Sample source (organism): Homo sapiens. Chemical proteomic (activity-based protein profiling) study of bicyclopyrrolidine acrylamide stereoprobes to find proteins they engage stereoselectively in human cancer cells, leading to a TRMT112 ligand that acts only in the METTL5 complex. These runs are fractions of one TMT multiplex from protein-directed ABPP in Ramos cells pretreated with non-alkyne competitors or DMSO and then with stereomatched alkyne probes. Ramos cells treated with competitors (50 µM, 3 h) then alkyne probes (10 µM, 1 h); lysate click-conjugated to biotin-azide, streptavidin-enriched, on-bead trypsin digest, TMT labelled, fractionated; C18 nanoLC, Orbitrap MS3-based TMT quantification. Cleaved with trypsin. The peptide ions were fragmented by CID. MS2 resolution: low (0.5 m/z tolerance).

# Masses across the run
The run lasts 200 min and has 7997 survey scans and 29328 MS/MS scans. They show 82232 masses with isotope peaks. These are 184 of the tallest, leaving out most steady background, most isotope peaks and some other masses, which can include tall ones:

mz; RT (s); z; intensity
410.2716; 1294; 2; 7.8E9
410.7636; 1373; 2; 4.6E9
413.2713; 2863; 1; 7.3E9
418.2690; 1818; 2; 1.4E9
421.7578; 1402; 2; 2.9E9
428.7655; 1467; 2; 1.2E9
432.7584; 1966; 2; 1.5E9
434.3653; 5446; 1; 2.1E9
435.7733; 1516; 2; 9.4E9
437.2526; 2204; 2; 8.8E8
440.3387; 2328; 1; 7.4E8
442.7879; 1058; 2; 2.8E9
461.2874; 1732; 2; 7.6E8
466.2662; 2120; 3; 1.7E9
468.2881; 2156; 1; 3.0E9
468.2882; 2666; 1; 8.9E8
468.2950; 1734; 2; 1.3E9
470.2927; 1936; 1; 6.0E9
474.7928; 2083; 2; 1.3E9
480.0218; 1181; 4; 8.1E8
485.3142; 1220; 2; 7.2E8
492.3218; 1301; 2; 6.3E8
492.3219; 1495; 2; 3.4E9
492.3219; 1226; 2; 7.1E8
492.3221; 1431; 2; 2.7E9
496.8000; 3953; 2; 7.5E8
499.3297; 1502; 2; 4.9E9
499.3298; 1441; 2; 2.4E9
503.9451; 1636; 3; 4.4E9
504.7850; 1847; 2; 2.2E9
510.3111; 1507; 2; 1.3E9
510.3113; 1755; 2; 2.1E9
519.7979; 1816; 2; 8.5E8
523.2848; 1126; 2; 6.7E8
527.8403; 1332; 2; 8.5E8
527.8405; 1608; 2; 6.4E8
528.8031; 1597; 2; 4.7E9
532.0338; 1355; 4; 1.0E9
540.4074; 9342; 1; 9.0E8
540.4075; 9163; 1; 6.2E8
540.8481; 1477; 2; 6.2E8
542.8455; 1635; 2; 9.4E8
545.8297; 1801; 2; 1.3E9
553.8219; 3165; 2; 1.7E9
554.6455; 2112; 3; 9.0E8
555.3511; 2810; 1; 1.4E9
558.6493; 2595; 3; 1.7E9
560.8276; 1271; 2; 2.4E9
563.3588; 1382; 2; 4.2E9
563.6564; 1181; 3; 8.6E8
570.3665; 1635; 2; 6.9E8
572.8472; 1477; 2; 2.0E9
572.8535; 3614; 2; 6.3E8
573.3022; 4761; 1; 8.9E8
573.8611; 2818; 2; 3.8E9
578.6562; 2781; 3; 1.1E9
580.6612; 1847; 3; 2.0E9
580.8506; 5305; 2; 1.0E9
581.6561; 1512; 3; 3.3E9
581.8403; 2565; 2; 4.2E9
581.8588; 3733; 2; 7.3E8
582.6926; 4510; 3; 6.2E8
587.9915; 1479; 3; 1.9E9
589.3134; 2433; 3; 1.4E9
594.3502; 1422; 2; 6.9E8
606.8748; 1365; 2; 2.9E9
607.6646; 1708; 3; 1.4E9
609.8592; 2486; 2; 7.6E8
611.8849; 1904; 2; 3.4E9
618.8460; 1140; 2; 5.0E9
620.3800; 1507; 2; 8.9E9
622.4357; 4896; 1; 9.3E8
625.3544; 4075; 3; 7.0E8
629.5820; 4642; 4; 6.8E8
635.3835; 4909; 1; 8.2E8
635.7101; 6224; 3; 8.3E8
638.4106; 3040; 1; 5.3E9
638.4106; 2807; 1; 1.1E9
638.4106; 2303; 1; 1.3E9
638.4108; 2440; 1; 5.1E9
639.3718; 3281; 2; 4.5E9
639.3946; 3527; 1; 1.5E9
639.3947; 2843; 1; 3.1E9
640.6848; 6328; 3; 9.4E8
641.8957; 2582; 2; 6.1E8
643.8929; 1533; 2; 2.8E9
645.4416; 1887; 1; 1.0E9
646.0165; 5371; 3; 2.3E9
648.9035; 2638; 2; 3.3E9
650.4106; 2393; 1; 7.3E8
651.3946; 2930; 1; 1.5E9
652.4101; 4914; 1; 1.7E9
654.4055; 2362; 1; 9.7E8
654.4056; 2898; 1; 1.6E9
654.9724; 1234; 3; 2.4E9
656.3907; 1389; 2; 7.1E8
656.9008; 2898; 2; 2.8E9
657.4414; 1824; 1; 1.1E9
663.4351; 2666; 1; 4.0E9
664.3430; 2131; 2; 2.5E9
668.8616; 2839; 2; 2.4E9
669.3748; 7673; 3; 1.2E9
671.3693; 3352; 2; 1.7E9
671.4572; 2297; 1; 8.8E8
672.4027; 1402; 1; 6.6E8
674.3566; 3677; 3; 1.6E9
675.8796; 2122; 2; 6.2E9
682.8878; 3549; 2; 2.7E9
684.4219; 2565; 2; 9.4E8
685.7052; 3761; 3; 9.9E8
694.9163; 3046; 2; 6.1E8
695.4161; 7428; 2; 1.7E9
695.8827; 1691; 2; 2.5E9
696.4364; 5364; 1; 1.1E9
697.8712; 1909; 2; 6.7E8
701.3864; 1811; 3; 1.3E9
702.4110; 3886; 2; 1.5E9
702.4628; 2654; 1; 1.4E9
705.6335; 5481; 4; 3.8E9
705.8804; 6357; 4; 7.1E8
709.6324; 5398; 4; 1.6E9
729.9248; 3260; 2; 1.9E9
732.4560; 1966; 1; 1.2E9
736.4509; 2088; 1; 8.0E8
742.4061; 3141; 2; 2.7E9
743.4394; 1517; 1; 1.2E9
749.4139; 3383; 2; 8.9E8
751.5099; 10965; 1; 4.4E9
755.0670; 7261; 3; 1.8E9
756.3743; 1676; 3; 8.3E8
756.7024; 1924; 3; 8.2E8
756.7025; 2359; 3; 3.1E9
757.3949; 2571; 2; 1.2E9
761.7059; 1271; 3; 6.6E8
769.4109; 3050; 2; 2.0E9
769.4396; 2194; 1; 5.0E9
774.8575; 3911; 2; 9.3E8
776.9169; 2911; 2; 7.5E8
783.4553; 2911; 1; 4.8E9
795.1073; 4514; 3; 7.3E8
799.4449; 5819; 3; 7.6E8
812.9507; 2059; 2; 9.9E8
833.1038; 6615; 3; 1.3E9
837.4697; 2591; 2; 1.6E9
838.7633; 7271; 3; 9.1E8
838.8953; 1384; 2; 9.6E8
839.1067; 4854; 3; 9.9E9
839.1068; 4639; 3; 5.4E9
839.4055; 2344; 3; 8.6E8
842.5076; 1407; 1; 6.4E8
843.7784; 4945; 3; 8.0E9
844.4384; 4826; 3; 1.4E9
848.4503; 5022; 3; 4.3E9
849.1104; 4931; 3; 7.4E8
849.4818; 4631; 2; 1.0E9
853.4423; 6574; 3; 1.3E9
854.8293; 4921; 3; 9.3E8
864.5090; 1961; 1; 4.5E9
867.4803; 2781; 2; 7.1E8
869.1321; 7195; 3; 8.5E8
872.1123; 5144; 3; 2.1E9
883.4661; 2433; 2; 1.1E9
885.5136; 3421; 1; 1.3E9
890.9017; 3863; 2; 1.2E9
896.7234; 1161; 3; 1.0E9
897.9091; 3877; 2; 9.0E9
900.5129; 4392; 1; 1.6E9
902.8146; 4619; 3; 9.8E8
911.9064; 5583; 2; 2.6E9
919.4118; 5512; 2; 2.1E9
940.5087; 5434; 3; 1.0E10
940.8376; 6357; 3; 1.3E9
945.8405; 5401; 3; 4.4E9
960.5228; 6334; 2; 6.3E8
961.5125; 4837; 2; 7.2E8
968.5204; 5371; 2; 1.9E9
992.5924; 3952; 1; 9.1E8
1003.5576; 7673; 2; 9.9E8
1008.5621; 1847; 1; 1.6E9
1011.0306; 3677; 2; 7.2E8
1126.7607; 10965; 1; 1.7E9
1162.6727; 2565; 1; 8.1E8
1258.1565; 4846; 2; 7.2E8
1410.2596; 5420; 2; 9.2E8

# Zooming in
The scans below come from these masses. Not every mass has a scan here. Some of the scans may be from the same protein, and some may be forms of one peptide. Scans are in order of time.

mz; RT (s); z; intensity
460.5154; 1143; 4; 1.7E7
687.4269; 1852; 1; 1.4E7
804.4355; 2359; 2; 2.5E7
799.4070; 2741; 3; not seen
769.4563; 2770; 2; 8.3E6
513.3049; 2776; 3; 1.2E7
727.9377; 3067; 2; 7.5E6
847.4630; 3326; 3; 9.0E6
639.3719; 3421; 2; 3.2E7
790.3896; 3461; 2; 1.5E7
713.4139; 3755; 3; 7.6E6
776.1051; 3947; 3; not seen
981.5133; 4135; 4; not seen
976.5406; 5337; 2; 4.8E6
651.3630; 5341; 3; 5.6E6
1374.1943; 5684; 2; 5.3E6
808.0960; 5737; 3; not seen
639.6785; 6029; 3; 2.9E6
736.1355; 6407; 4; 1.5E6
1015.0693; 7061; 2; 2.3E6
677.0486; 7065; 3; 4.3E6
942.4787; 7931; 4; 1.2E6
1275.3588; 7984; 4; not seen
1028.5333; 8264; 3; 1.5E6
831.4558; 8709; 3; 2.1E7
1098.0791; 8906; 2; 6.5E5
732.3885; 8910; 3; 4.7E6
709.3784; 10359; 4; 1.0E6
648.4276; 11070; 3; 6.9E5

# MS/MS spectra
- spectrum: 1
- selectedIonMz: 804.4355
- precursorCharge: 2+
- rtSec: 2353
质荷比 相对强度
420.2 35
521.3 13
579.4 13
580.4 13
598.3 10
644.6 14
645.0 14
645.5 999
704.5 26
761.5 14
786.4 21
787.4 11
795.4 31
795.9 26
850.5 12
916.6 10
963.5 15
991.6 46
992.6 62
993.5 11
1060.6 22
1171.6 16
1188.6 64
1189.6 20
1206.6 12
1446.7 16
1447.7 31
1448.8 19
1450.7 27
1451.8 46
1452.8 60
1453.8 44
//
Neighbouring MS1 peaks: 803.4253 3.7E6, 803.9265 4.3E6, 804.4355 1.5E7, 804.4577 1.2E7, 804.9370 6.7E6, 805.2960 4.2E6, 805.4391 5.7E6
Assigned peaks:
- y7, 645.5
- y12, 1060.6
- b1 +[TMTpro]-D, 420.2
- b7, 963.5
- b10 +SGV, 1206.6
- p-H2O^2, 795.4
Candidate: [TMTpro]-DQGSSALSGVGGIR
Probability correct: 90%
Other candidates: none in contention
Protein: DNA-binding protein Ikaros (IKZF1, Q13422)

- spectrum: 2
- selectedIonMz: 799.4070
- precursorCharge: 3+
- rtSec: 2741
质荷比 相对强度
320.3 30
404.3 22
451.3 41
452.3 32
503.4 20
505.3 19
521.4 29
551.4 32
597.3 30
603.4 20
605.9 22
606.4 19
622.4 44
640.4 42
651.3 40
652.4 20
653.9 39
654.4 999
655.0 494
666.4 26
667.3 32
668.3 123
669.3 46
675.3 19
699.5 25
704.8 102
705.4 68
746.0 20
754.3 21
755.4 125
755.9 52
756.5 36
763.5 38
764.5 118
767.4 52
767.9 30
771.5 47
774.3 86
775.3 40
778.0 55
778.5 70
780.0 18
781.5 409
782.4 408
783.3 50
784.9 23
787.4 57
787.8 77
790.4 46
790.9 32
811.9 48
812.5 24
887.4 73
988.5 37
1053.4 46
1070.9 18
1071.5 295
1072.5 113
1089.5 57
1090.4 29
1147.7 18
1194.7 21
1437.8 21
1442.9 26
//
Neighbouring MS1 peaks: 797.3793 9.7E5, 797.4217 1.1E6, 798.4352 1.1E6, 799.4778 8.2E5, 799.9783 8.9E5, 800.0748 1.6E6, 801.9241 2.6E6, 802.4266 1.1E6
Assigned peaks:
- y1 +K[TMTpro], 451.3
- y8^2, 605.9
- y9^2 +P, 654.4
- y10^2 +T, 704.8
- y11^2 +T, 755.4
- y12^2 +I, 811.9
- b7, 675.3
- b8 +V, 774.3
- b9 +I, 887.4
- b10 +T, 988.5
- b11 +T, 1089.5
- y3-NH3, 668.3
- b11-H2O, 1071.5
- y3-NH3+i, 669.3
- b8+i, 775.3
- b11-H2O+i, 1072.5
- b11+i, 1090.4
Candidate: [Acetyl]-SSDASQGVITTPPPPSM[Oxidation]PHK[TMTpro]
Probability correct: 90%
Other candidates: none in contention
Protein: Gamma-adducin (ADD3, Q9UEY8)

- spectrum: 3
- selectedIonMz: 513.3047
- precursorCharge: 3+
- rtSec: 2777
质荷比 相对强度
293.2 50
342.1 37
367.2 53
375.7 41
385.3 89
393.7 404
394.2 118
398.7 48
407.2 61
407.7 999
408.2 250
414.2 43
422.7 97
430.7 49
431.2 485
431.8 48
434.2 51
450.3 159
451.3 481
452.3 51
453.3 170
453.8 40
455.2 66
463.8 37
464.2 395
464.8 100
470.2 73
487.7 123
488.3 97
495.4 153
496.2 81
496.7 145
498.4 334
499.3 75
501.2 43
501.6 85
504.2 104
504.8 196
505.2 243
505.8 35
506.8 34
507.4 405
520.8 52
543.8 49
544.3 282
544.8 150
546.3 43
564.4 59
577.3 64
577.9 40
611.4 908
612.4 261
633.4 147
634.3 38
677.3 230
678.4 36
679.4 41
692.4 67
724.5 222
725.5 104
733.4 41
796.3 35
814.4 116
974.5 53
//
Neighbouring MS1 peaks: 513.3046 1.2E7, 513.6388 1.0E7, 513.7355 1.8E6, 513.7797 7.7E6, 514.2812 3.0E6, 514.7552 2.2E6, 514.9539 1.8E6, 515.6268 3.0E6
Assigned peaks:
- y3 +IPR, 385.3
- y4 +I, 498.4
- y5 +I, 611.4
- y6 +I, 724.5
- y7^2 +H, 431.2
- b1 +[TMTpro]-E, 434.2
- b3 +QD, 677.3
- b4 +H, 814.4
- b4^2, 407.7
- b5^2 +I, 464.2
- b6^2 +I, 520.8
- b7^2 +I, 577.3
- p-H2O^3, 507.4
- y4+i, 499.3
- y5+i, 612.4
- b3+i, 678.4
- y6+i, 725.5
Candidate: [TMTpro]-EQDHIIIIPR
Probability correct: 99%
Other candidates: none in contention
Protein: Gamma-adducin (ADD3, Q9UEY8)

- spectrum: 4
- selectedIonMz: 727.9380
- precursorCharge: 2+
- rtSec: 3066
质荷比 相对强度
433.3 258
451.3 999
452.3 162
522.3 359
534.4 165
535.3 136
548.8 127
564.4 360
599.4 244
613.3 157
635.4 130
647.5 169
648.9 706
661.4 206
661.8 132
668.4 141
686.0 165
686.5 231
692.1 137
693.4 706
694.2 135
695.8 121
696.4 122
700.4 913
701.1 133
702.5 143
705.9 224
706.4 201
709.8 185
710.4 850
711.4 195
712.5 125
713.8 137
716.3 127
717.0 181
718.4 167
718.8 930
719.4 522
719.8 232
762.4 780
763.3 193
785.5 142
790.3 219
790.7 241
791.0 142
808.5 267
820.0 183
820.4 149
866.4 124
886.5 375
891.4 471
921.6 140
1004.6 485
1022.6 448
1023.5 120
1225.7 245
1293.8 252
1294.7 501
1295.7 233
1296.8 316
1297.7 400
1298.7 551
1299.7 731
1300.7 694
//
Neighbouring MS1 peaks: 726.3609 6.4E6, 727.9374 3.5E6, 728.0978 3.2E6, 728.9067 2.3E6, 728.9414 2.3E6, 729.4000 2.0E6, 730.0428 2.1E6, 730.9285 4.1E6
Assigned peaks:
- y1 +K[TMTpro], 451.3
- y2 +L, 564.4
- y3 +E, 693.4
- y4 +D, 808.5
- y5 +L, 921.6
- y6 +T, 1022.6
- b1 +[TMTpro]-Q, 433.3
- b2 +T, 534.4
- b3 +L, 647.5
- b4 +D, 762.4
- b5 +E, 891.4
- b6 +L, 1004.6
- p-H2O^2, 718.8
- y1+i, 452.3
- y3+i, 694.2
- b4+i, 763.3
- y6+i, 1023.5
Candidate: [TMTpro]-QTLDELK[TMTpro]
Probability correct: 99%
Other candidates: none in contention
Protein: Protein FAM53C (FAM53C, Q9NYF3)

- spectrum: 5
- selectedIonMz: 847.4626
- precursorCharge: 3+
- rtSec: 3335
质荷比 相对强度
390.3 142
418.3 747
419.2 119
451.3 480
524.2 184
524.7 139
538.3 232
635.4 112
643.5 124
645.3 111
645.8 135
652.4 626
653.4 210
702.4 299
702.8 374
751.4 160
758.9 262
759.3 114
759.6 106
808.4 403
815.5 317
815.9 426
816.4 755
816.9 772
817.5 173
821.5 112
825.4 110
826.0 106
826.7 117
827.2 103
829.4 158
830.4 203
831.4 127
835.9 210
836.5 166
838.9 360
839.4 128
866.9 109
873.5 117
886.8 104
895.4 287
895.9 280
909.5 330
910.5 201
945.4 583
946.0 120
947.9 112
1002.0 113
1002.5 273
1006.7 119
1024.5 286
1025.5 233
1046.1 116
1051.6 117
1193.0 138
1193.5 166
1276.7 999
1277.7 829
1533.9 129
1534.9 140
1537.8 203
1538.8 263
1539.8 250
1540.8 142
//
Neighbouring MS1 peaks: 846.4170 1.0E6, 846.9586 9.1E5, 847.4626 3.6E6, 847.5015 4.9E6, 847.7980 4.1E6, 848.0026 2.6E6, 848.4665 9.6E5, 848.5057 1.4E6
Assigned peaks:
- y1 +K[TMTpro], 451.3
- y2 +S, 538.3
- y3 +N, 652.4
- y4 +V, 751.4
- y5 +G, 808.4
- y6 +T, 909.5
- y7 +D, 1024.5
- b7^2, 524.2
- b9^2 +LE, 645.8
- b10^2 +N, 702.8
- b11^2 +I, 758.9
- b12^2 +D, 816.9
- b13^2 +T, 866.9
- b14^2 +G, 895.4
- b15^2 +V, 945.4
- b16^2 +N, 1002.5
- y3-NH3, 635.4
- y13-H2O^2, 839.4
- y3+i, 653.4
- y6+i, 910.5
- y7+i, 1025.5
Candidate: [TMTpro]-RPTVSSDLENIDTGVNSK[TMTpro]
Probability correct: 99%
Other candidates: none in contention
Protein: G2/mitotic-specific cyclin-B2 (CCNB2, O95067)

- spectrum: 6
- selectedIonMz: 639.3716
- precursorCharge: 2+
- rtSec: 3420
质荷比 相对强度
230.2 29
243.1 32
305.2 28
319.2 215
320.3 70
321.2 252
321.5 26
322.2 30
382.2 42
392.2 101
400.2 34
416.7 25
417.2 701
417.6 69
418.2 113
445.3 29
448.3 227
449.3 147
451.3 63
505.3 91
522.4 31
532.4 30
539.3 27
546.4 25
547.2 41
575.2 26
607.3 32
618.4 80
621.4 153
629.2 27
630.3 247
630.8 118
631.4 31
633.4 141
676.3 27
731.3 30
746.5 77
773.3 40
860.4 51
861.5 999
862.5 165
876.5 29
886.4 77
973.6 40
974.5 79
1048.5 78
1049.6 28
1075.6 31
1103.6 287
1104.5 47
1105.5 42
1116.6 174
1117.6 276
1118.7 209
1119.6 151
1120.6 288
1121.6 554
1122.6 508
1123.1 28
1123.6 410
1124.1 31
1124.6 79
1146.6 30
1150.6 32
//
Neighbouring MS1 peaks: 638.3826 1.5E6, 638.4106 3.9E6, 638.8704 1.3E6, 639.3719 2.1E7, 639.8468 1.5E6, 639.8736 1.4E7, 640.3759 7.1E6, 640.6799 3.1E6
Assigned peaks:
- y3 +LER, 417.2
- y4 +D, 532.4
- y6 +QL, 773.3
- y7 +I, 886.4
- b1 +[TMTpro]-S, 392.2
- b2 +I, 505.3
- b3 +Q, 633.4
- b4 +L, 746.5
- b5 +D, 861.5
- b6 +L, 974.5
- b7 +E, 1103.6
- y3-NH3, 400.2
- a7, 1075.6
- p-H2O^2, 630.3
- b5+i, 862.5
- b7+i, 1104.5
Candidate: [TMTpro]-SIQLDLER
Probability correct: 90%
Other candidates: none in contention
Protein: Inhibitor of nuclear factor kappa-B kinase subunit alpha (CHUK, O15111)

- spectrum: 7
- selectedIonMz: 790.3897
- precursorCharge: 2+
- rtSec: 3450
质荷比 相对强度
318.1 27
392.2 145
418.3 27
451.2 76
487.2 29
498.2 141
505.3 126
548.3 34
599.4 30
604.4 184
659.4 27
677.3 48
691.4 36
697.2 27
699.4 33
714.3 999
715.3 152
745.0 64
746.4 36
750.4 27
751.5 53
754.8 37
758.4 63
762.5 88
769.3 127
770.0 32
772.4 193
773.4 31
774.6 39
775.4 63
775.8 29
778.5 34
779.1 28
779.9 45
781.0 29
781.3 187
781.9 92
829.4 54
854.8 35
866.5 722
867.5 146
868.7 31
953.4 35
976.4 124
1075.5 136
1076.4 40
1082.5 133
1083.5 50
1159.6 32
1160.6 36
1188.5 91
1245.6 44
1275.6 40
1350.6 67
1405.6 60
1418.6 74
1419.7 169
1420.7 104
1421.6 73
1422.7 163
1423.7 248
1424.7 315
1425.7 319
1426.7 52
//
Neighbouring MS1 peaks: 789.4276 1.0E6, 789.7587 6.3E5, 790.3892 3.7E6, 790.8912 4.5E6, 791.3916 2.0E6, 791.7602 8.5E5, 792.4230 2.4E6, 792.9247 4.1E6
Assigned peaks:
- y3 +YC[Carbamidomethyl]R, 498.2
- y5 +SE, 714.3
- y6 +D, 829.4
- y7 +F, 976.4
- y8 +V, 1075.5
- y9 +I, 1188.5
- b1 +[TMTpro]-S, 392.2
- b2 +I, 505.3
- b3 +V, 604.4
- b4 +F, 751.5
- b5 +D, 866.5
- b6 +S, 953.4
- b7 +E, 1082.5
- b8 +Y, 1245.6
- b9 +C[Carbamidomethyl], 1405.6
- y2-NH3, 318.1
- y5-NH3, 697.2
- b2-H2O, 487.2
- p-H2O^2, 781.3
- y5+i, 715.3
- b5+i, 867.5
- y8+i, 1076.4
- b7+i, 1083.5
Candidate: [TMTpro]-SIVFDSEYC[Carbamidomethyl]R
Probability correct: 99%
Other candidates: none in contention
Protein: Retrotransposon-derived protein PEG10 (PEG10, Q86TG7)

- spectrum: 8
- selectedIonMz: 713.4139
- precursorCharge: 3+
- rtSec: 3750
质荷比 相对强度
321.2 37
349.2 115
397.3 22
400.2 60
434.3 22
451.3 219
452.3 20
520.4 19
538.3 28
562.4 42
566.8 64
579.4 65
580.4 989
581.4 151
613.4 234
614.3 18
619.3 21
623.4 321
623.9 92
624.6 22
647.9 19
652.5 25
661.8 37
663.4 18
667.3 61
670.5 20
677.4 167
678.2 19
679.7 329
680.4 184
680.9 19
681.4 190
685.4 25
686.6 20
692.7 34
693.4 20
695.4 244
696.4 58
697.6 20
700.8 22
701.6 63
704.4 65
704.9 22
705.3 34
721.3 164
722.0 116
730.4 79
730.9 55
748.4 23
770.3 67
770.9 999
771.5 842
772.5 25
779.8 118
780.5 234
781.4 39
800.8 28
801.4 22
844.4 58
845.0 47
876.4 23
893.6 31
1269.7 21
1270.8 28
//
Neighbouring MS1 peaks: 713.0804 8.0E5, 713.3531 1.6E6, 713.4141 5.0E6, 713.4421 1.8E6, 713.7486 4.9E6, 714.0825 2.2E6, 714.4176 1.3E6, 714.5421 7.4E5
Assigned peaks:
- y1 +K[TMTpro], 451.3
- y2 +E, 580.4
- y4 +TV, 780.5
- y5 +I, 893.6
- b2 +[TMTpro]-SQ, 520.4
- b3 +V, 619.3
- b4 +E, 748.4
- b5 +Q, 876.4
- b7^2 +QQ, 566.8
- b8^2 +L, 623.4
- b9^2 +I, 680.4
- b11^2 +TV, 779.8
- y1-NH3, 434.3
- y2-H2O, 562.4
- b10-H2O^2, 721.3
- b11-H2O^2, 770.9
- y1+i, 452.3
- y2+i, 581.4
- y4+i, 781.4
Candidate: [TMTpro]-SQVEQQQLITVEK[TMTpro]
Probability correct: 99%
Other candidates: none in contention
Protein: ATPase family AAA domain-containing protein 2 (ATAD2, Q6PL18)

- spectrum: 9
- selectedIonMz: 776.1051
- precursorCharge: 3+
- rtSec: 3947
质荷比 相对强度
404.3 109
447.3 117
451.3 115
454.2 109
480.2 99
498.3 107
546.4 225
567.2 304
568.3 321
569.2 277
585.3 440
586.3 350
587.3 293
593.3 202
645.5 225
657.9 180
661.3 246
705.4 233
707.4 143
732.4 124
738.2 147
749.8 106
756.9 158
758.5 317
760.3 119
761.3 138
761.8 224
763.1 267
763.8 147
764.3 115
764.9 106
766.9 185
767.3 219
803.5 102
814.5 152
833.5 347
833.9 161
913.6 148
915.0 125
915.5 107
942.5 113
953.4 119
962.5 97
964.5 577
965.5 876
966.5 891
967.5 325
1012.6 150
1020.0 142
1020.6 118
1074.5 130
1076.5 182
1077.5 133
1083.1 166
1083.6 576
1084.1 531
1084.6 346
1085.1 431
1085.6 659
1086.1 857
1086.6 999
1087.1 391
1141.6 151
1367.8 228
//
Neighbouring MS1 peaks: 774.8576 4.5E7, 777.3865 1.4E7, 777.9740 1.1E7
Assigned peaks:
- y4, 498.3
- y7 +SQT, 814.5
- y8 +V, 913.6
- y9 +V, 1012.6
- y10 +E, 1141.6
- y12 +PE, 1367.8
- y15^2 +AAR, 833.5
- y17^2 +QE, 962.5
- b1 +[TMTpro]-V, 404.3
- b3 +QE, 661.3
- b4 +A, 732.4
- b5 +A, 803.5
- b9^2, 657.9
- b10^2 +V, 707.4
- b11^2 +V, 756.9
- b14^2 +SQT, 915.0
- b16^2 +PL, 1020.0
- b17^2 +L, 1076.5
- b6-NH3, 942.5
- b6^2 or y4-H2O, 480.2
- b8^2 or y16-H2O^3, 593.3
Candidate: [TMTpro]-VQEAARPEEVVSQTPLLR
Probability correct: 99%
Other candidates: none in contention
Protein: PHD and RING finger domain-containing protein 1 (PHRF1, Q9P1Y6)

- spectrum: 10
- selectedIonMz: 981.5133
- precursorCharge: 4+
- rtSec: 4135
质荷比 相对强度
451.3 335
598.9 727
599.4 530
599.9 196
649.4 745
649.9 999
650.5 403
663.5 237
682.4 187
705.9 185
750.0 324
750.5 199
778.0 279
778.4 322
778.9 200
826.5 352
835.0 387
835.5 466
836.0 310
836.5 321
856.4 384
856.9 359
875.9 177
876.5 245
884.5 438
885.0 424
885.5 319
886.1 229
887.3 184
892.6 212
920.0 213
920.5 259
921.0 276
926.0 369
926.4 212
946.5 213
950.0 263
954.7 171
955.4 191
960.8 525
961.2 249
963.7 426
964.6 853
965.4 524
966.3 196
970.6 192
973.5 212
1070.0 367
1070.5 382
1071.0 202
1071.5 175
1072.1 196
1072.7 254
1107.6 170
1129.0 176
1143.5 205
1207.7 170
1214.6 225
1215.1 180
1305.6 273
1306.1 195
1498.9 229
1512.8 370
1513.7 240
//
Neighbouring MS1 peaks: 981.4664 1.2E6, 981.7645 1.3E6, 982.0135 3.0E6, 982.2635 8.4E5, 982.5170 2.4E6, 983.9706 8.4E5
Assigned peaks:
- y1 +K[TMTpro], 451.3
- y5^2, 598.9
- y6^2 +T, 649.4
- y7^2 +I, 705.9
- y9^2 +GS, 778.0
- y10^2 +N, 835.0
- y11^2 +V, 884.5
- y12^2 +A, 920.0
- y13^2 +T, 970.6
Candidate: [TMTpro]-IC[Carbamidomethyl]EEETGSTSIQAADSTAVNGSITPTDK[TMTpro]K[TMTpro]
Probability correct: 99%
Other candidates: none in contention
Protein: Cytokine-like nuclear factor N-PAC (GLYR1, Q49A26)

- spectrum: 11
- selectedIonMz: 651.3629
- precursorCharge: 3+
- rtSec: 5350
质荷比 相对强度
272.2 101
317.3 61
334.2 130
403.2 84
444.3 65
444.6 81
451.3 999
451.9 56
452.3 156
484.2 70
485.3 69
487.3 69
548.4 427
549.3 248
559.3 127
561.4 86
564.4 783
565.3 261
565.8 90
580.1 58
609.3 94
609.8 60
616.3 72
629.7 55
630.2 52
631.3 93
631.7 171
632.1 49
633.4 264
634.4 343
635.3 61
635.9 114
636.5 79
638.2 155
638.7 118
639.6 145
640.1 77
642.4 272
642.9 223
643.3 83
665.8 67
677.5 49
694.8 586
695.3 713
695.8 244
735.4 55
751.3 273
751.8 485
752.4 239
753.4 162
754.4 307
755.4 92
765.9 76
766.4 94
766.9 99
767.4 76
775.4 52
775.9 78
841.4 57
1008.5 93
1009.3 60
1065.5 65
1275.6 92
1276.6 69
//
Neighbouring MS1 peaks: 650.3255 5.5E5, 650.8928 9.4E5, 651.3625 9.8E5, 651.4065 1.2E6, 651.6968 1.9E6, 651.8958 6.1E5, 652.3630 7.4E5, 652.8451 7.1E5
Assigned peaks:
- y1 +K[TMTpro], 451.3
- y2 +I, 564.4
- y5^2 +PPE, 444.3
- y9^2, 639.6
- b4^2, 403.2
- b6 +GM[Oxidation], 1008.5
- b7 +G, 1065.5
- b10^2 +PPE, 695.3
- b11^2 +I, 751.8
- y8-H2O^2, 565.8
- b2-NH3, 559.3
- a2, 548.4
- y2+i, 565.3
- b6+i, 1009.3
Candidate: [TMTpro]-RDVEGM[Oxidation]GPPEIK[TMTpro]
Probability correct: 95%
Other candidates: none in contention
Protein: Ryanodine receptor 1 (RYR1, P21817)

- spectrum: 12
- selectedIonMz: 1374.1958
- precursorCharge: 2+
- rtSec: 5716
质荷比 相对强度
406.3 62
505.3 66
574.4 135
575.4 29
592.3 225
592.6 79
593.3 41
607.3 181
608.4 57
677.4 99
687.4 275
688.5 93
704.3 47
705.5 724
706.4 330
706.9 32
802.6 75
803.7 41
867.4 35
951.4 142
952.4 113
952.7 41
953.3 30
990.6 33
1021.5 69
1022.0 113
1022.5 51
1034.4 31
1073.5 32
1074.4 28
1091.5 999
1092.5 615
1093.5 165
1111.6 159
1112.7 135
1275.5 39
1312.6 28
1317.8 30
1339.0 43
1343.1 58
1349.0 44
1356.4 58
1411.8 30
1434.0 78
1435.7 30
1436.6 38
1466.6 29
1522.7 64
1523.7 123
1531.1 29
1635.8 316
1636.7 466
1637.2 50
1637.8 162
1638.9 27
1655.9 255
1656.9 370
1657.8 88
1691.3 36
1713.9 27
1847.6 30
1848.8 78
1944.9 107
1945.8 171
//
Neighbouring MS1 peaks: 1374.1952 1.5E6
Assigned peaks:
- y5, 607.3
- y10, 1034.4
- y11 +G, 1091.5
- y16, 1522.7
- y17 +L, 1635.8
- y20 +PPD, 1944.9
- y21^2 +P, 1021.5
- b1 +[TMTpro]-T, 406.3
- b2 +V, 505.3
- b3 +S, 592.3
- b4 +L, 705.5
- b5 +P, 802.6
- b8 +PPD, 1111.6
- b14, 1655.9
- y6-H2O, 704.3
- y11-H2O, 1073.5
- b3-H2O, 574.4
- b4-H2O, 687.4
- a4, 677.4
- a12, 1411.8
- y5+i, 608.4
- b4-H2O+i, 688.5
- b4+i, 706.4
- b5+i, 803.7
- y11+i, 1092.5
- b8+i, 1112.7
Candidate: [TMTpro]-TVSLPPPDLGTGTDGPAGSDTSPFR with an M+1 precursor
Probability correct: 90%
Other candidates: none in contention
Protein: tRNA (adenine(58)-N(1))-methyltransferase catalytic subunit TRMT61A (TRMT61A, Q96FX7)

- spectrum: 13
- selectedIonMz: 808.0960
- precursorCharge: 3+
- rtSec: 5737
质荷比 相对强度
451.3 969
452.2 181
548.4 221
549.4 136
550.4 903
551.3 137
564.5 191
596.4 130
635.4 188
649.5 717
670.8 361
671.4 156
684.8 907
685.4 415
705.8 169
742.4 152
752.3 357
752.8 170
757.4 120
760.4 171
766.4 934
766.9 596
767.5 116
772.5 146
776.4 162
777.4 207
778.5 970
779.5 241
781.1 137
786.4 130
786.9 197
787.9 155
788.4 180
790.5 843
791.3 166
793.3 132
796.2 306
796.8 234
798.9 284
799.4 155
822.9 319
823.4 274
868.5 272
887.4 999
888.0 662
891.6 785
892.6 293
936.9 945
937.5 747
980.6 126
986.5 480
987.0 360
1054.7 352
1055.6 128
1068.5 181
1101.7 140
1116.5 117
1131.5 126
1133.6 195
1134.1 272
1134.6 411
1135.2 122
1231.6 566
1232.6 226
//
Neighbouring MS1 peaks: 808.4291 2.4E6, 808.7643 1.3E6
Assigned peaks:
- y1 +K[TMTpro], 451.3
- y2 +V, 550.4
- y3 +V, 649.5
- y4 +E, 778.5
- y5 +I, 891.6
- y6 +Y, 1054.7
- y7^2 +H, 596.4
- b5, 868.5
- b7 +FT, 1116.5
- b8 +D, 1231.6
- b9^2 +H, 684.8
- b10^2 +Y, 766.4
- b11^2 +I, 822.9
- b12^2 +E, 887.4
- b13^2 +V, 936.9
- b14^2 +V, 986.5
- b10-H2O^2, 757.4
- y1+i, 452.2
- y2+i, 551.3
- y4+i, 779.5
- y5+i, 892.6
- y6+i, 1055.6
- b8+i, 1232.6
Candidate: [TMTpro]-EFGTEFTDHYIEVVK[TMTpro]
Probability correct: 99%
Other candidates: none in contention
Protein: Atypical kinase COQ8B, mitochondrial (COQ8B, Q96D53)

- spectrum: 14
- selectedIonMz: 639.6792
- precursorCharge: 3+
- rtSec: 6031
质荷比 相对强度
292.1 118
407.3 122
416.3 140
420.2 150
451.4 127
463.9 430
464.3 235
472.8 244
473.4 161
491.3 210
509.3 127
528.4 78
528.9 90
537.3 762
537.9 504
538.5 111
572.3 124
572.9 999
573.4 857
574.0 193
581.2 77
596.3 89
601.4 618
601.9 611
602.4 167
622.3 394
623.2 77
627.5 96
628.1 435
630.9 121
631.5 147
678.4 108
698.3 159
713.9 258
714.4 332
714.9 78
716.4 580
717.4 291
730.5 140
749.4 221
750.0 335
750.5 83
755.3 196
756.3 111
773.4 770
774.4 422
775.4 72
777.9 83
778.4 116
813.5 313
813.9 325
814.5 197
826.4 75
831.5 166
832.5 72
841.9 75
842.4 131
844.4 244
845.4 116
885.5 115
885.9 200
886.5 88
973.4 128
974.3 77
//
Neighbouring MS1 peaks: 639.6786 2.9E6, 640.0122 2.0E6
Assigned peaks:
- y3 +GSE, 292.1
- y5 +GA, 420.2
- y6 +A, 491.3
- y9 +PGA, 716.4
- y10 +G, 773.4
- y11 +A, 844.4
- y12 +E, 973.4
- b4, 730.5
- b5 +T, 831.5
- b9^2, 601.4
- b11^2 +PG, 678.4
- b12^2 +A, 714.4
- b13^2 +A, 749.4
- b14^2 +G, 777.9
- b15^2 +A, 813.9
- b16^2 +G, 841.9
- b17^2 +S, 885.5
- y11-H2O, 826.4
- b2-H2O, 528.4
- a3, 631.5
- y9+i, 717.4
- y10+i, 774.4
- b5+i, 832.5
- y11+i, 845.4
- y12+i, 974.3
Candidate: [TMTpro]-LQLATLEAGPGAAGAGSE
Probability correct: 99%
Other candidates: none in contention
Protein: Transmembrane protein 238 (TMEM238, C9JI98)

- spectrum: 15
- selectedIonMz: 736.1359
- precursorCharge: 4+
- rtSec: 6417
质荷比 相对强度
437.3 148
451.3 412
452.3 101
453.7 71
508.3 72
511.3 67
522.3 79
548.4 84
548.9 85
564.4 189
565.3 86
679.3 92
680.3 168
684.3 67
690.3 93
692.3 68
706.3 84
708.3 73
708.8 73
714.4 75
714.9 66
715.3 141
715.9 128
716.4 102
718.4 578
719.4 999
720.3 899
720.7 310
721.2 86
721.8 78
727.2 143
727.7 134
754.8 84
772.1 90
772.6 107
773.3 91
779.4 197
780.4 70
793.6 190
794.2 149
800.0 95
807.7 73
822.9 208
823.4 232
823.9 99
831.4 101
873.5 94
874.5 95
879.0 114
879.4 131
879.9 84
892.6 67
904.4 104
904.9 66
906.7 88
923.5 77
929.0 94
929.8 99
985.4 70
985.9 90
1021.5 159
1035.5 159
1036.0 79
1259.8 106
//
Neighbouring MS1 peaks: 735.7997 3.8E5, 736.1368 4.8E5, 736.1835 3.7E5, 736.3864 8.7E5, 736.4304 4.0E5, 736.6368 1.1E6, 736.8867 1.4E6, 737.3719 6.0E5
Assigned peaks:
- y1 +K[TMTpro], 451.3
- y2 +I, 564.4
- y3 +D, 679.3
- y5 +HG, 873.5
- y5^2, 437.3
- y9^2, 690.3
- y11^2 +HE, 823.4
- y12^2 +I, 879.4
- y14^3 +EY, 684.3
- b3 +[TMTpro]-M[Oxidation]LD, 680.3
- b4 +V, 779.4
- b5 +L, 892.6
- b6 +E, 1021.5
- b6^2, 511.3
- b13^2, 985.9
- b14^2 +V, 1035.5
- y4-NH3, 719.4
- b5-H2O, 874.5
- b9-H2O^2, 708.8
- y10^2 or y16^3, 754.8
- b4+i, 780.4
Candidate: [TMTpro]-M[Oxidation]LDVLEYIHENEYVHGDIK[TMTpro]
Probability correct: 99%
Other candidates: none in contention
Protein: Serine/threonine-protein kinase VRK2 (VRK2, Q86Y07)

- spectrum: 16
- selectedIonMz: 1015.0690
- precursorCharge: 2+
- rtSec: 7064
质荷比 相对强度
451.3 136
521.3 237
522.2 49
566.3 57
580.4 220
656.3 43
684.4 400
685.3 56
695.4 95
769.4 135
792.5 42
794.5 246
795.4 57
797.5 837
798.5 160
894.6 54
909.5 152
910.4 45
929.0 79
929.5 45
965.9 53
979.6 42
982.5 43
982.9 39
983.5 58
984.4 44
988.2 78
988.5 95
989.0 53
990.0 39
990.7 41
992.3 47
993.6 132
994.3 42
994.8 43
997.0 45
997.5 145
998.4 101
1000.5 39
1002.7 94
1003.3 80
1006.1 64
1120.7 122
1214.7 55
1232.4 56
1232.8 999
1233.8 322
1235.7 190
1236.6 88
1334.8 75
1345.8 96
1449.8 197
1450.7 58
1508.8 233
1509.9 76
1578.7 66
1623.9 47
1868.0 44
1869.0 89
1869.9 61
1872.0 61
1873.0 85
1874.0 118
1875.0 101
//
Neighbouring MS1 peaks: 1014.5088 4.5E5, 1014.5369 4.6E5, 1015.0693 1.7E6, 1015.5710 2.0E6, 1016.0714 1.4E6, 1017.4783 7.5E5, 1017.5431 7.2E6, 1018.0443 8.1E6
Assigned peaks:
- y1 +K[TMTpro], 451.3
- y2 +E, 580.4
- y3 +D, 695.4
- y4 +V, 794.5
- y5 +D, 909.5
- y8 +PLL, 1232.8
- y9 +I, 1345.8
- y10 +Y, 1508.8
- y11 +D, 1623.9
- b2 +[TMTpro]-TD, 521.3
- b3 +Y, 684.4
- b4 +I, 797.5
- b5 +P, 894.6
- b7 +LL, 1120.7
- b8 +D, 1235.7
- b9 +V, 1334.8
- b10 +D, 1449.8
- b11 +E, 1578.7
- y8-H2O, 1214.7
- a3, 656.3
- a4, 769.4
- a6, 979.6
- p-H2O^2, 1006.1
- b2+i, 522.2
- b3+i, 685.3
- y4+i, 795.4
- b4+i, 798.5
- y5+i, 910.4
- y8+i, 1233.8
- b8+i, 1236.6
- b10+i, 1450.7
- y10+i, 1509.9
Candidate: [TMTpro]-TDYIPLLDVDEK[TMTpro]
Probability correct: 99%
Other candidates: none in contention
Protein: Microtubule-associated protein 4 (MAP4, P27816)

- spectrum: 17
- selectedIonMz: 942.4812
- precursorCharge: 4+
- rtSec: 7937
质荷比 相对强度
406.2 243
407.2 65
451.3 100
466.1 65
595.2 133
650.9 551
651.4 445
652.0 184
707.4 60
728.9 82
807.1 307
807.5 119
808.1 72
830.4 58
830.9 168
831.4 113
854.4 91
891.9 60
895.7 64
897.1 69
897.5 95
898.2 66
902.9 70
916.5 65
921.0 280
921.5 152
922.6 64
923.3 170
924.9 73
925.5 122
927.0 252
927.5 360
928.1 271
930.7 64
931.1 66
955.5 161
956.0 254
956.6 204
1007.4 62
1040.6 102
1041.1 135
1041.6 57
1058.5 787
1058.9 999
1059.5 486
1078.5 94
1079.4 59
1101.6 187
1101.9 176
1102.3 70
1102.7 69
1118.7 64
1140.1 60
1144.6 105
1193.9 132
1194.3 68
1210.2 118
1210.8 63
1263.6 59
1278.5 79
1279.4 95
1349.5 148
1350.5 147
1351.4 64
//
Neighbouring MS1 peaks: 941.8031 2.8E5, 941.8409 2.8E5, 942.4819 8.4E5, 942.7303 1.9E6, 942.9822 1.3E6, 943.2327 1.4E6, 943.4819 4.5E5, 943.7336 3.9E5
Assigned peaks:
- y1 +K[TMTpro], 451.3
- y10^2, 650.9
- y11^2 +R, 728.9
- y15^2, 927.5
- y16^2 +G, 956.0
- y18^2 +GL, 1040.6
- y22^3, 807.1
- y23^3 +A, 830.9
- y24^3 +A, 854.4
- y25^3 +E, 897.5
- y29^3, 1058.5
- y30^3 +E, 1101.6
- y31^3 +E, 1144.6
- b3 +[Acetyl]-M[Oxidation]FE, 466.1
- b4 +E, 595.2
- b7 +PEW, 1007.4
- b8 +A, 1078.5
- b10 +EA, 1278.5
- b11 +A, 1349.5
- y6-NH3, 921.5
- y6-NH3+i, 922.6
- b8+i, 1079.4
- b11+i, 1350.5
Candidate: [Acetyl]-M[Oxidation]FEEPEWAEAAPVAAGLGPVISRPPPAASSQNK[TMTpro]
Probability correct: 90%
Other candidates: none in contention
Protein: Ribosomal RNA-processing protein 8 (RRP8, O43159)

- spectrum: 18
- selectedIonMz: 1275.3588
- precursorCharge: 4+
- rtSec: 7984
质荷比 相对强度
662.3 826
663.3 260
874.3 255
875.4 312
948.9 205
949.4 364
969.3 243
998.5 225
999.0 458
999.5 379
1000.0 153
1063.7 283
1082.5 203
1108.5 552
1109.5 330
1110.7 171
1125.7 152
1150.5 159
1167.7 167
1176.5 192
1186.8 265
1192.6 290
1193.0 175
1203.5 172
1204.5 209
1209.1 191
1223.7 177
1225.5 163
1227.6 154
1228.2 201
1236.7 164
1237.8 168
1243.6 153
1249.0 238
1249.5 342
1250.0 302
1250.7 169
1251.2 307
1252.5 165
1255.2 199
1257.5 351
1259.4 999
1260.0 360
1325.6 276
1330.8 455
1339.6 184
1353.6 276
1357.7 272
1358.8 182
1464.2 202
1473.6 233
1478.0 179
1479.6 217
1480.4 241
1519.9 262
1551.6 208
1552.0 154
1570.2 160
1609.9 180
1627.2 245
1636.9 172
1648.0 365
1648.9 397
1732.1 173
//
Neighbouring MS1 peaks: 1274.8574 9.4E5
Assigned peaks:
- y6, 662.3
- y8 +PD, 874.3
- y10 +FS, 1108.5
- y11 +D, 1223.7
- y16^2, 1063.7
- y18^2 +EE, 1192.6
- y19^2 +D, 1250.0
- y24^2, 1551.6
- b6, 969.3
- b7 +I, 1082.5
- b13^2, 875.4
- b14^2 +F, 949.4
- b15^2 +V, 998.5
- y6+i, 663.3
- y10+i, 1109.5
Candidate: [TMTpro]-FAESTEISELSHNFVM[Oxidation]VNLEDEEEPK[TMTpro]DEDFSPDGGYIPR with an M+2 precursor
Probability correct: 85%
Other candidates: none in contention
Protein: Thioredoxin domain-containing protein 12 (TXNDC12, O95881)

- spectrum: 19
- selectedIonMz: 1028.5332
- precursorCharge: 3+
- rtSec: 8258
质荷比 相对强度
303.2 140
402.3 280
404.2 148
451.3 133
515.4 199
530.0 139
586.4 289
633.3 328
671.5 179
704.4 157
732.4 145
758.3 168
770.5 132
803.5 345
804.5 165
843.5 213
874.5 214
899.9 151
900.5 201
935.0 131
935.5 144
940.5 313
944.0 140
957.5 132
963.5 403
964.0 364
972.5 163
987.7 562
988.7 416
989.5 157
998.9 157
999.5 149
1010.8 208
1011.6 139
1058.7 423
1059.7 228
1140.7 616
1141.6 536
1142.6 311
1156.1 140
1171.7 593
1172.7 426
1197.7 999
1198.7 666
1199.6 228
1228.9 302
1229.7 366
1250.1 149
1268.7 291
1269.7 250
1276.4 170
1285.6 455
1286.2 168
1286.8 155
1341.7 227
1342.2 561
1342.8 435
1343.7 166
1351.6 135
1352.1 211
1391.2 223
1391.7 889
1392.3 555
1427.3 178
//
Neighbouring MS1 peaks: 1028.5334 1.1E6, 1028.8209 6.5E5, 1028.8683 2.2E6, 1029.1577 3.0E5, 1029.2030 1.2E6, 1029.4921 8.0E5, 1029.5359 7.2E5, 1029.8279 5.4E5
Assigned peaks:
- y3 +AGR, 303.2
- y4 +V, 402.3
- y5 +L, 515.4
- y6 +A, 586.4
- y9 +DAA, 843.5
- y10 +E, 972.5
- y12 +PA, 1140.7
- y13 +G, 1197.7
- y14 +A, 1268.7
- y20^2, 899.9
- b1 +[TMTpro]-V, 404.2
- b4 +AGT, 633.3
- b5 +A, 704.4
- b6 +V, 803.5
- b7 +A, 874.5
- b8 +L, 987.7
- b9 +A, 1058.7
- b9^2, 530.0
- b10 +L, 1171.7
- b11 +G, 1228.9
- b13 +GG, 1342.8
- b19^2, 944.0
- b26^2, 1250.1
- b27^2 +A, 1285.6
- b28^2 +L, 1342.2
- b29^2 +V, 1391.7
- b20-H2O^2, 963.5
- b27-H2O^2 or y29^2, 1276.4
- b6+i, 804.5
- b8+i, 988.7
- b9+i, 1059.7
- y12+i, 1141.6
- b10+i, 1172.7
- y13+i, 1198.7
- y14+i, 1269.7
- b13+i, 1343.7
Candidate: [TMTpro]-VAGTAVALALGGGGDGDEAGPAEDAAALVAGR
Probability correct: 99%
Other candidates: none in contention
Protein: tRNA (guanosine(18)-2'-O)-methyltransferase TARBP1 (TARBP1, Q13395)

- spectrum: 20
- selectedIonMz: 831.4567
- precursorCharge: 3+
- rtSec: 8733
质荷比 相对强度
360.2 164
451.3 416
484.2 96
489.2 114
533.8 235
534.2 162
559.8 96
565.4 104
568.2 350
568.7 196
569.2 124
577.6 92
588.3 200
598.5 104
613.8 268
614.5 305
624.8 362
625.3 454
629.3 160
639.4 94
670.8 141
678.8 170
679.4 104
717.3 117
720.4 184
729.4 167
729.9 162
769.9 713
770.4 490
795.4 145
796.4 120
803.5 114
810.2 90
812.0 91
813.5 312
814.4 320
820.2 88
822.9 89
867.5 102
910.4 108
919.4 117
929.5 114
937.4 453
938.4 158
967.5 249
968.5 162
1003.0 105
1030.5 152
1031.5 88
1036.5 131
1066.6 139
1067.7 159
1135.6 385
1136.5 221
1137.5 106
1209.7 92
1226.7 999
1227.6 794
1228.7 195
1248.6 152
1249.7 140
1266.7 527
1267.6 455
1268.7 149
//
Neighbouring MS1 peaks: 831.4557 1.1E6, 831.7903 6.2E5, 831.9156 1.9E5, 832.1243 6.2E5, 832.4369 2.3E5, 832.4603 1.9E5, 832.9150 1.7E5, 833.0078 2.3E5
Assigned peaks: nothing assigned
Candidate: unassigned

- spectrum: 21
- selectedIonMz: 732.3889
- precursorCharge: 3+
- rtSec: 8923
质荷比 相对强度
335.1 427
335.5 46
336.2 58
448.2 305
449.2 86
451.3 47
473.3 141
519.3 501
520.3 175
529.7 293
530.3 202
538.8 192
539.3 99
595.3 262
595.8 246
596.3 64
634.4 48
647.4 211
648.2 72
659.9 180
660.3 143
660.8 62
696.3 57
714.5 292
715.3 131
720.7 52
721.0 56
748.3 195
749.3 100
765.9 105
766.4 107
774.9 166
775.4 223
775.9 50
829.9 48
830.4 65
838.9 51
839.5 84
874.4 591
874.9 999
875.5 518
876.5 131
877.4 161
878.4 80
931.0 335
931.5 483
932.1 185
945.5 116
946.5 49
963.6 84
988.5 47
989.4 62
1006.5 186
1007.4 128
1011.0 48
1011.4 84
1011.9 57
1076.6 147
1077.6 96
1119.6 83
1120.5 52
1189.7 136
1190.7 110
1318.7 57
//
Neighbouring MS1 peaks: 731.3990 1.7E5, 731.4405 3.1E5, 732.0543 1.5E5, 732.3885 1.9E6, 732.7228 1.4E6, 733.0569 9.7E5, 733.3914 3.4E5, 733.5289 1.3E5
Assigned peaks:
- y2 +C[Carbamidomethyl]R, 335.1
- y3 +I, 448.2
- y4 +A, 519.3
- y5 +Q, 647.4
- y6 +T, 748.3
- y7 +E, 877.4
- y8 +E, 1006.5
- y9 +L, 1119.6
- b3 +[TMTpro]-VTE, 634.4
- b6 +LES, 963.6
- b7 +L, 1076.6
- b7^2, 538.8
- b8 +L, 1189.7
- b8^2, 595.3
- b9 +E, 1318.7
- b9^2, 659.9
- b11^2 +ET, 775.4
- b12^2 +Q, 838.9
- b13^2 +A, 874.9
- b14^2 +I, 931.5
- b15^2 +C[Carbamidomethyl], 1011.4
- y8-H2O, 988.5
- y8-NH3, 989.4
- b6-H2O, 945.5
- b11-H2O^2, 765.9
- b12-H2O^2, 829.9
- y3+i, 449.2
- y4+i, 520.3
- y5+i, 648.2
- y6+i, 749.3
- y7+i, 878.4
- b6-H2O+i, 946.5
- y8+i, 1007.4
- b7+i, 1077.6
- y9+i, 1120.5
- b8+i, 1190.7
Candidate: [TMTpro]-VTELESLLEETQAIC[Carbamidomethyl]R
Probability correct: 99%
Other candidates: none in contention
Protein: Centrosomal protein of 85 kDa (CEP85, Q6P2H3)

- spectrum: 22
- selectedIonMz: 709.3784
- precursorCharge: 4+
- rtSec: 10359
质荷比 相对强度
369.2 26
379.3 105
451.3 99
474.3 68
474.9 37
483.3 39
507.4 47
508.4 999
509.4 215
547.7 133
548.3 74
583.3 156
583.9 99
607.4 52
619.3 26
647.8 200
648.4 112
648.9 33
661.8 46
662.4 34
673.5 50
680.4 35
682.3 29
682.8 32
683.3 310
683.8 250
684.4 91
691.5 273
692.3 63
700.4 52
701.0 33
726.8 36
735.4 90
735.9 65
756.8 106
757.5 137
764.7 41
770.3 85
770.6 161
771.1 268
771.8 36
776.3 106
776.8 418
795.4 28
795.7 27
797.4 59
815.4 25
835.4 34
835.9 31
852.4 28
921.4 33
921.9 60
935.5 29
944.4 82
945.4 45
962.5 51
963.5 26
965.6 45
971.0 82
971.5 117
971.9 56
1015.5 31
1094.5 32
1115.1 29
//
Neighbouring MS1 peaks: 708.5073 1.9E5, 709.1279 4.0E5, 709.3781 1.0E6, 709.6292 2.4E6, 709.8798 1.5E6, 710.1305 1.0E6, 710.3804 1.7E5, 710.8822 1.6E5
Assigned peaks:
- y1 +K[TMTpro], 451.3
- y2 +G, 508.4
- y3 +V, 607.4
- y11^2, 735.4
- y12^2 +A, 771.1
- y15^2 +EAE, 935.5
- b3 +[TMTpro]-DFI, 680.4
- b5 +AT, 852.4
- b6 +L, 965.6
- b7 +E, 1094.5
- b8^2 +A, 583.3
- b10^2 +EA, 683.3
- b11^2 +F, 756.8
- b15^2, 971.5
- y4-NH3, 691.5
- y2+i, 509.4
- y4-NH3+i, 692.3
Candidate: [TMTpro]-DFIATLEAEAFDDVVGETVGK[TMTpro]
Probability correct: 99%
Other candidates: none in contention
Protein: Microtubule-associated protein 4 (MAP4, P27816)

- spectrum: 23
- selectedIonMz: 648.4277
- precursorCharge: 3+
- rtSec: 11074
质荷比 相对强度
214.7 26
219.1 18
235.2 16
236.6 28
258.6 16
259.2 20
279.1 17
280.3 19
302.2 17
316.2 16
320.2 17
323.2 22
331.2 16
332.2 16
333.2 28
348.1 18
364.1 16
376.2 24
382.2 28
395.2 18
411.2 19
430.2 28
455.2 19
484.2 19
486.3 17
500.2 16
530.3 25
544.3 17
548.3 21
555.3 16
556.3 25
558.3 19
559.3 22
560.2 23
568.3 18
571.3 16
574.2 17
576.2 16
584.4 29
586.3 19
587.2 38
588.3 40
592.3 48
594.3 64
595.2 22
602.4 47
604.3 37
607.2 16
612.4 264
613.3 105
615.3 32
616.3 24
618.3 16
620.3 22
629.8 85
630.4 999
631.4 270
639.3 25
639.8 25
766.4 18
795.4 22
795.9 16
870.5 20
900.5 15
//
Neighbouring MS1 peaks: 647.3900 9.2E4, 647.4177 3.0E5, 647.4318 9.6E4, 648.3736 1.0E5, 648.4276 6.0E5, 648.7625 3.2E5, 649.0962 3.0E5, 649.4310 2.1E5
Assigned peaks: nothing assigned
Candidate: unidentified

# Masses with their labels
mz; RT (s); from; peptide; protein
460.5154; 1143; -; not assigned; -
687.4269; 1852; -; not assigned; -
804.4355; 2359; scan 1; [TMTpro]-DQGSSALSGVGGIR; IKZF1
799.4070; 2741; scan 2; [Acetyl]-SSDASQGVITTPPPPSM[Oxidation]PHK[TMTpro]; ADD3
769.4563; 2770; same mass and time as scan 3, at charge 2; [TMTpro]-EQDHIIIIPR; ADD3
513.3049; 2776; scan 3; [TMTpro]-EQDHIIIIPR; ADD3
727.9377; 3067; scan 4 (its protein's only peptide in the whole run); [TMTpro]-QTLDELK[TMTpro]; FAM53C (rests on one peptide)
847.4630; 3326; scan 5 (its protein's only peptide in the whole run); [TMTpro]-RPTVSSDLENIDTGVNSK[TMTpro]; CCNB2 (rests on one peptide)
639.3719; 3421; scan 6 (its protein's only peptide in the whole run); [TMTpro]-SIQLDLER; CHUK (rests on one peptide)
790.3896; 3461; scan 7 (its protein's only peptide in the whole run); [TMTpro]-SIVFDSEYC[Carbamidomethyl]R; PEG10 (rests on one peptide)
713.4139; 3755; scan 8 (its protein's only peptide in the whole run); [TMTpro]-SQVEQQQLITVEK[TMTpro]; ATAD2 (rests on one peptide)
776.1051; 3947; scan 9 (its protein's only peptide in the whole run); [TMTpro]-VQEAARPEEVVSQTPLLR; PHRF1 (rests on one peptide)
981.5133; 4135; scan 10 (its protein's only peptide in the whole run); [TMTpro]-IC[Carbamidomethyl]EEETGSTSIQAADSTAVNGSITPTDK[TMTpro]K[TMTpro]; GLYR1 (rests on one peptide)
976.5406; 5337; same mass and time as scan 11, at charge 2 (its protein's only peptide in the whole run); [TMTpro]-RDVEGM[Oxidation]GPPEIK[TMTpro]; RYR1 (rests on one peptide)
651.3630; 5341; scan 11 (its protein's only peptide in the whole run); [TMTpro]-RDVEGM[Oxidation]GPPEIK[TMTpro]; RYR1 (rests on one peptide)
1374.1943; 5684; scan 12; [TMTpro]-TVSLPPPDLGTGTDGPAGSDTSPFR with an M+1 precursor; TRMT61A
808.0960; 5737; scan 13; [TMTpro]-EFGTEFTDHYIEVVK[TMTpro]; COQ8B
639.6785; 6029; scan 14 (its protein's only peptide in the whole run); [TMTpro]-LQLATLEAGPGAAGAGSE; TMEM238 (rests on one peptide)
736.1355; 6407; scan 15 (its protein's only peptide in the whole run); [TMTpro]-M[Oxidation]LDVLEYIHENEYVHGDIK[TMTpro]; VRK2 (rests on one peptide)
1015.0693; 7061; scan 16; [TMTpro]-TDYIPLLDVDEK[TMTpro]; MAP4
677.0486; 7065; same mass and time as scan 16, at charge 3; [TMTpro]-TDYIPLLDVDEK[TMTpro]; MAP4
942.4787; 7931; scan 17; [Acetyl]-M[Oxidation]FEEPEWAEAAPVAAGLGPVISRPPPAASSQNK[TMTpro]; RRP8
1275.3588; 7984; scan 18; [TMTpro]-FAESTEISELSHNFVM[Oxidation]VNLEDEEEPK[TMTpro]DEDFSPDGGYIPR with an M+2 precursor; TXNDC12
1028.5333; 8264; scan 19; [TMTpro]-VAGTAVALALGGGGDGDEAGPAEDAAALVAGR; TARBP1
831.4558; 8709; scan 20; not assigned; -
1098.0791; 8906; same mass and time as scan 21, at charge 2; [TMTpro]-VTELESLLEETQAIC[Carbamidomethyl]R; CEP85
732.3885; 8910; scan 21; [TMTpro]-VTELESLLEETQAIC[Carbamidomethyl]R; CEP85
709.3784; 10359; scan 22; [TMTpro]-DFIATLEAEAFDDVVGETVGK[TMTpro]; MAP4
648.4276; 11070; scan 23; not assigned; -

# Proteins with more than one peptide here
- Scans 2 and 3: 2 peptides of Gamma-adducin (ADD3, Q9UEY8). These scans cover residues 2-21 and 168-177 of its 706 residues.
- Scans 16 and 22: 2 peptides of Microtubule-associated protein 4 (MAP4, P27816). These scans cover residues 24-56 of its 1152 residues.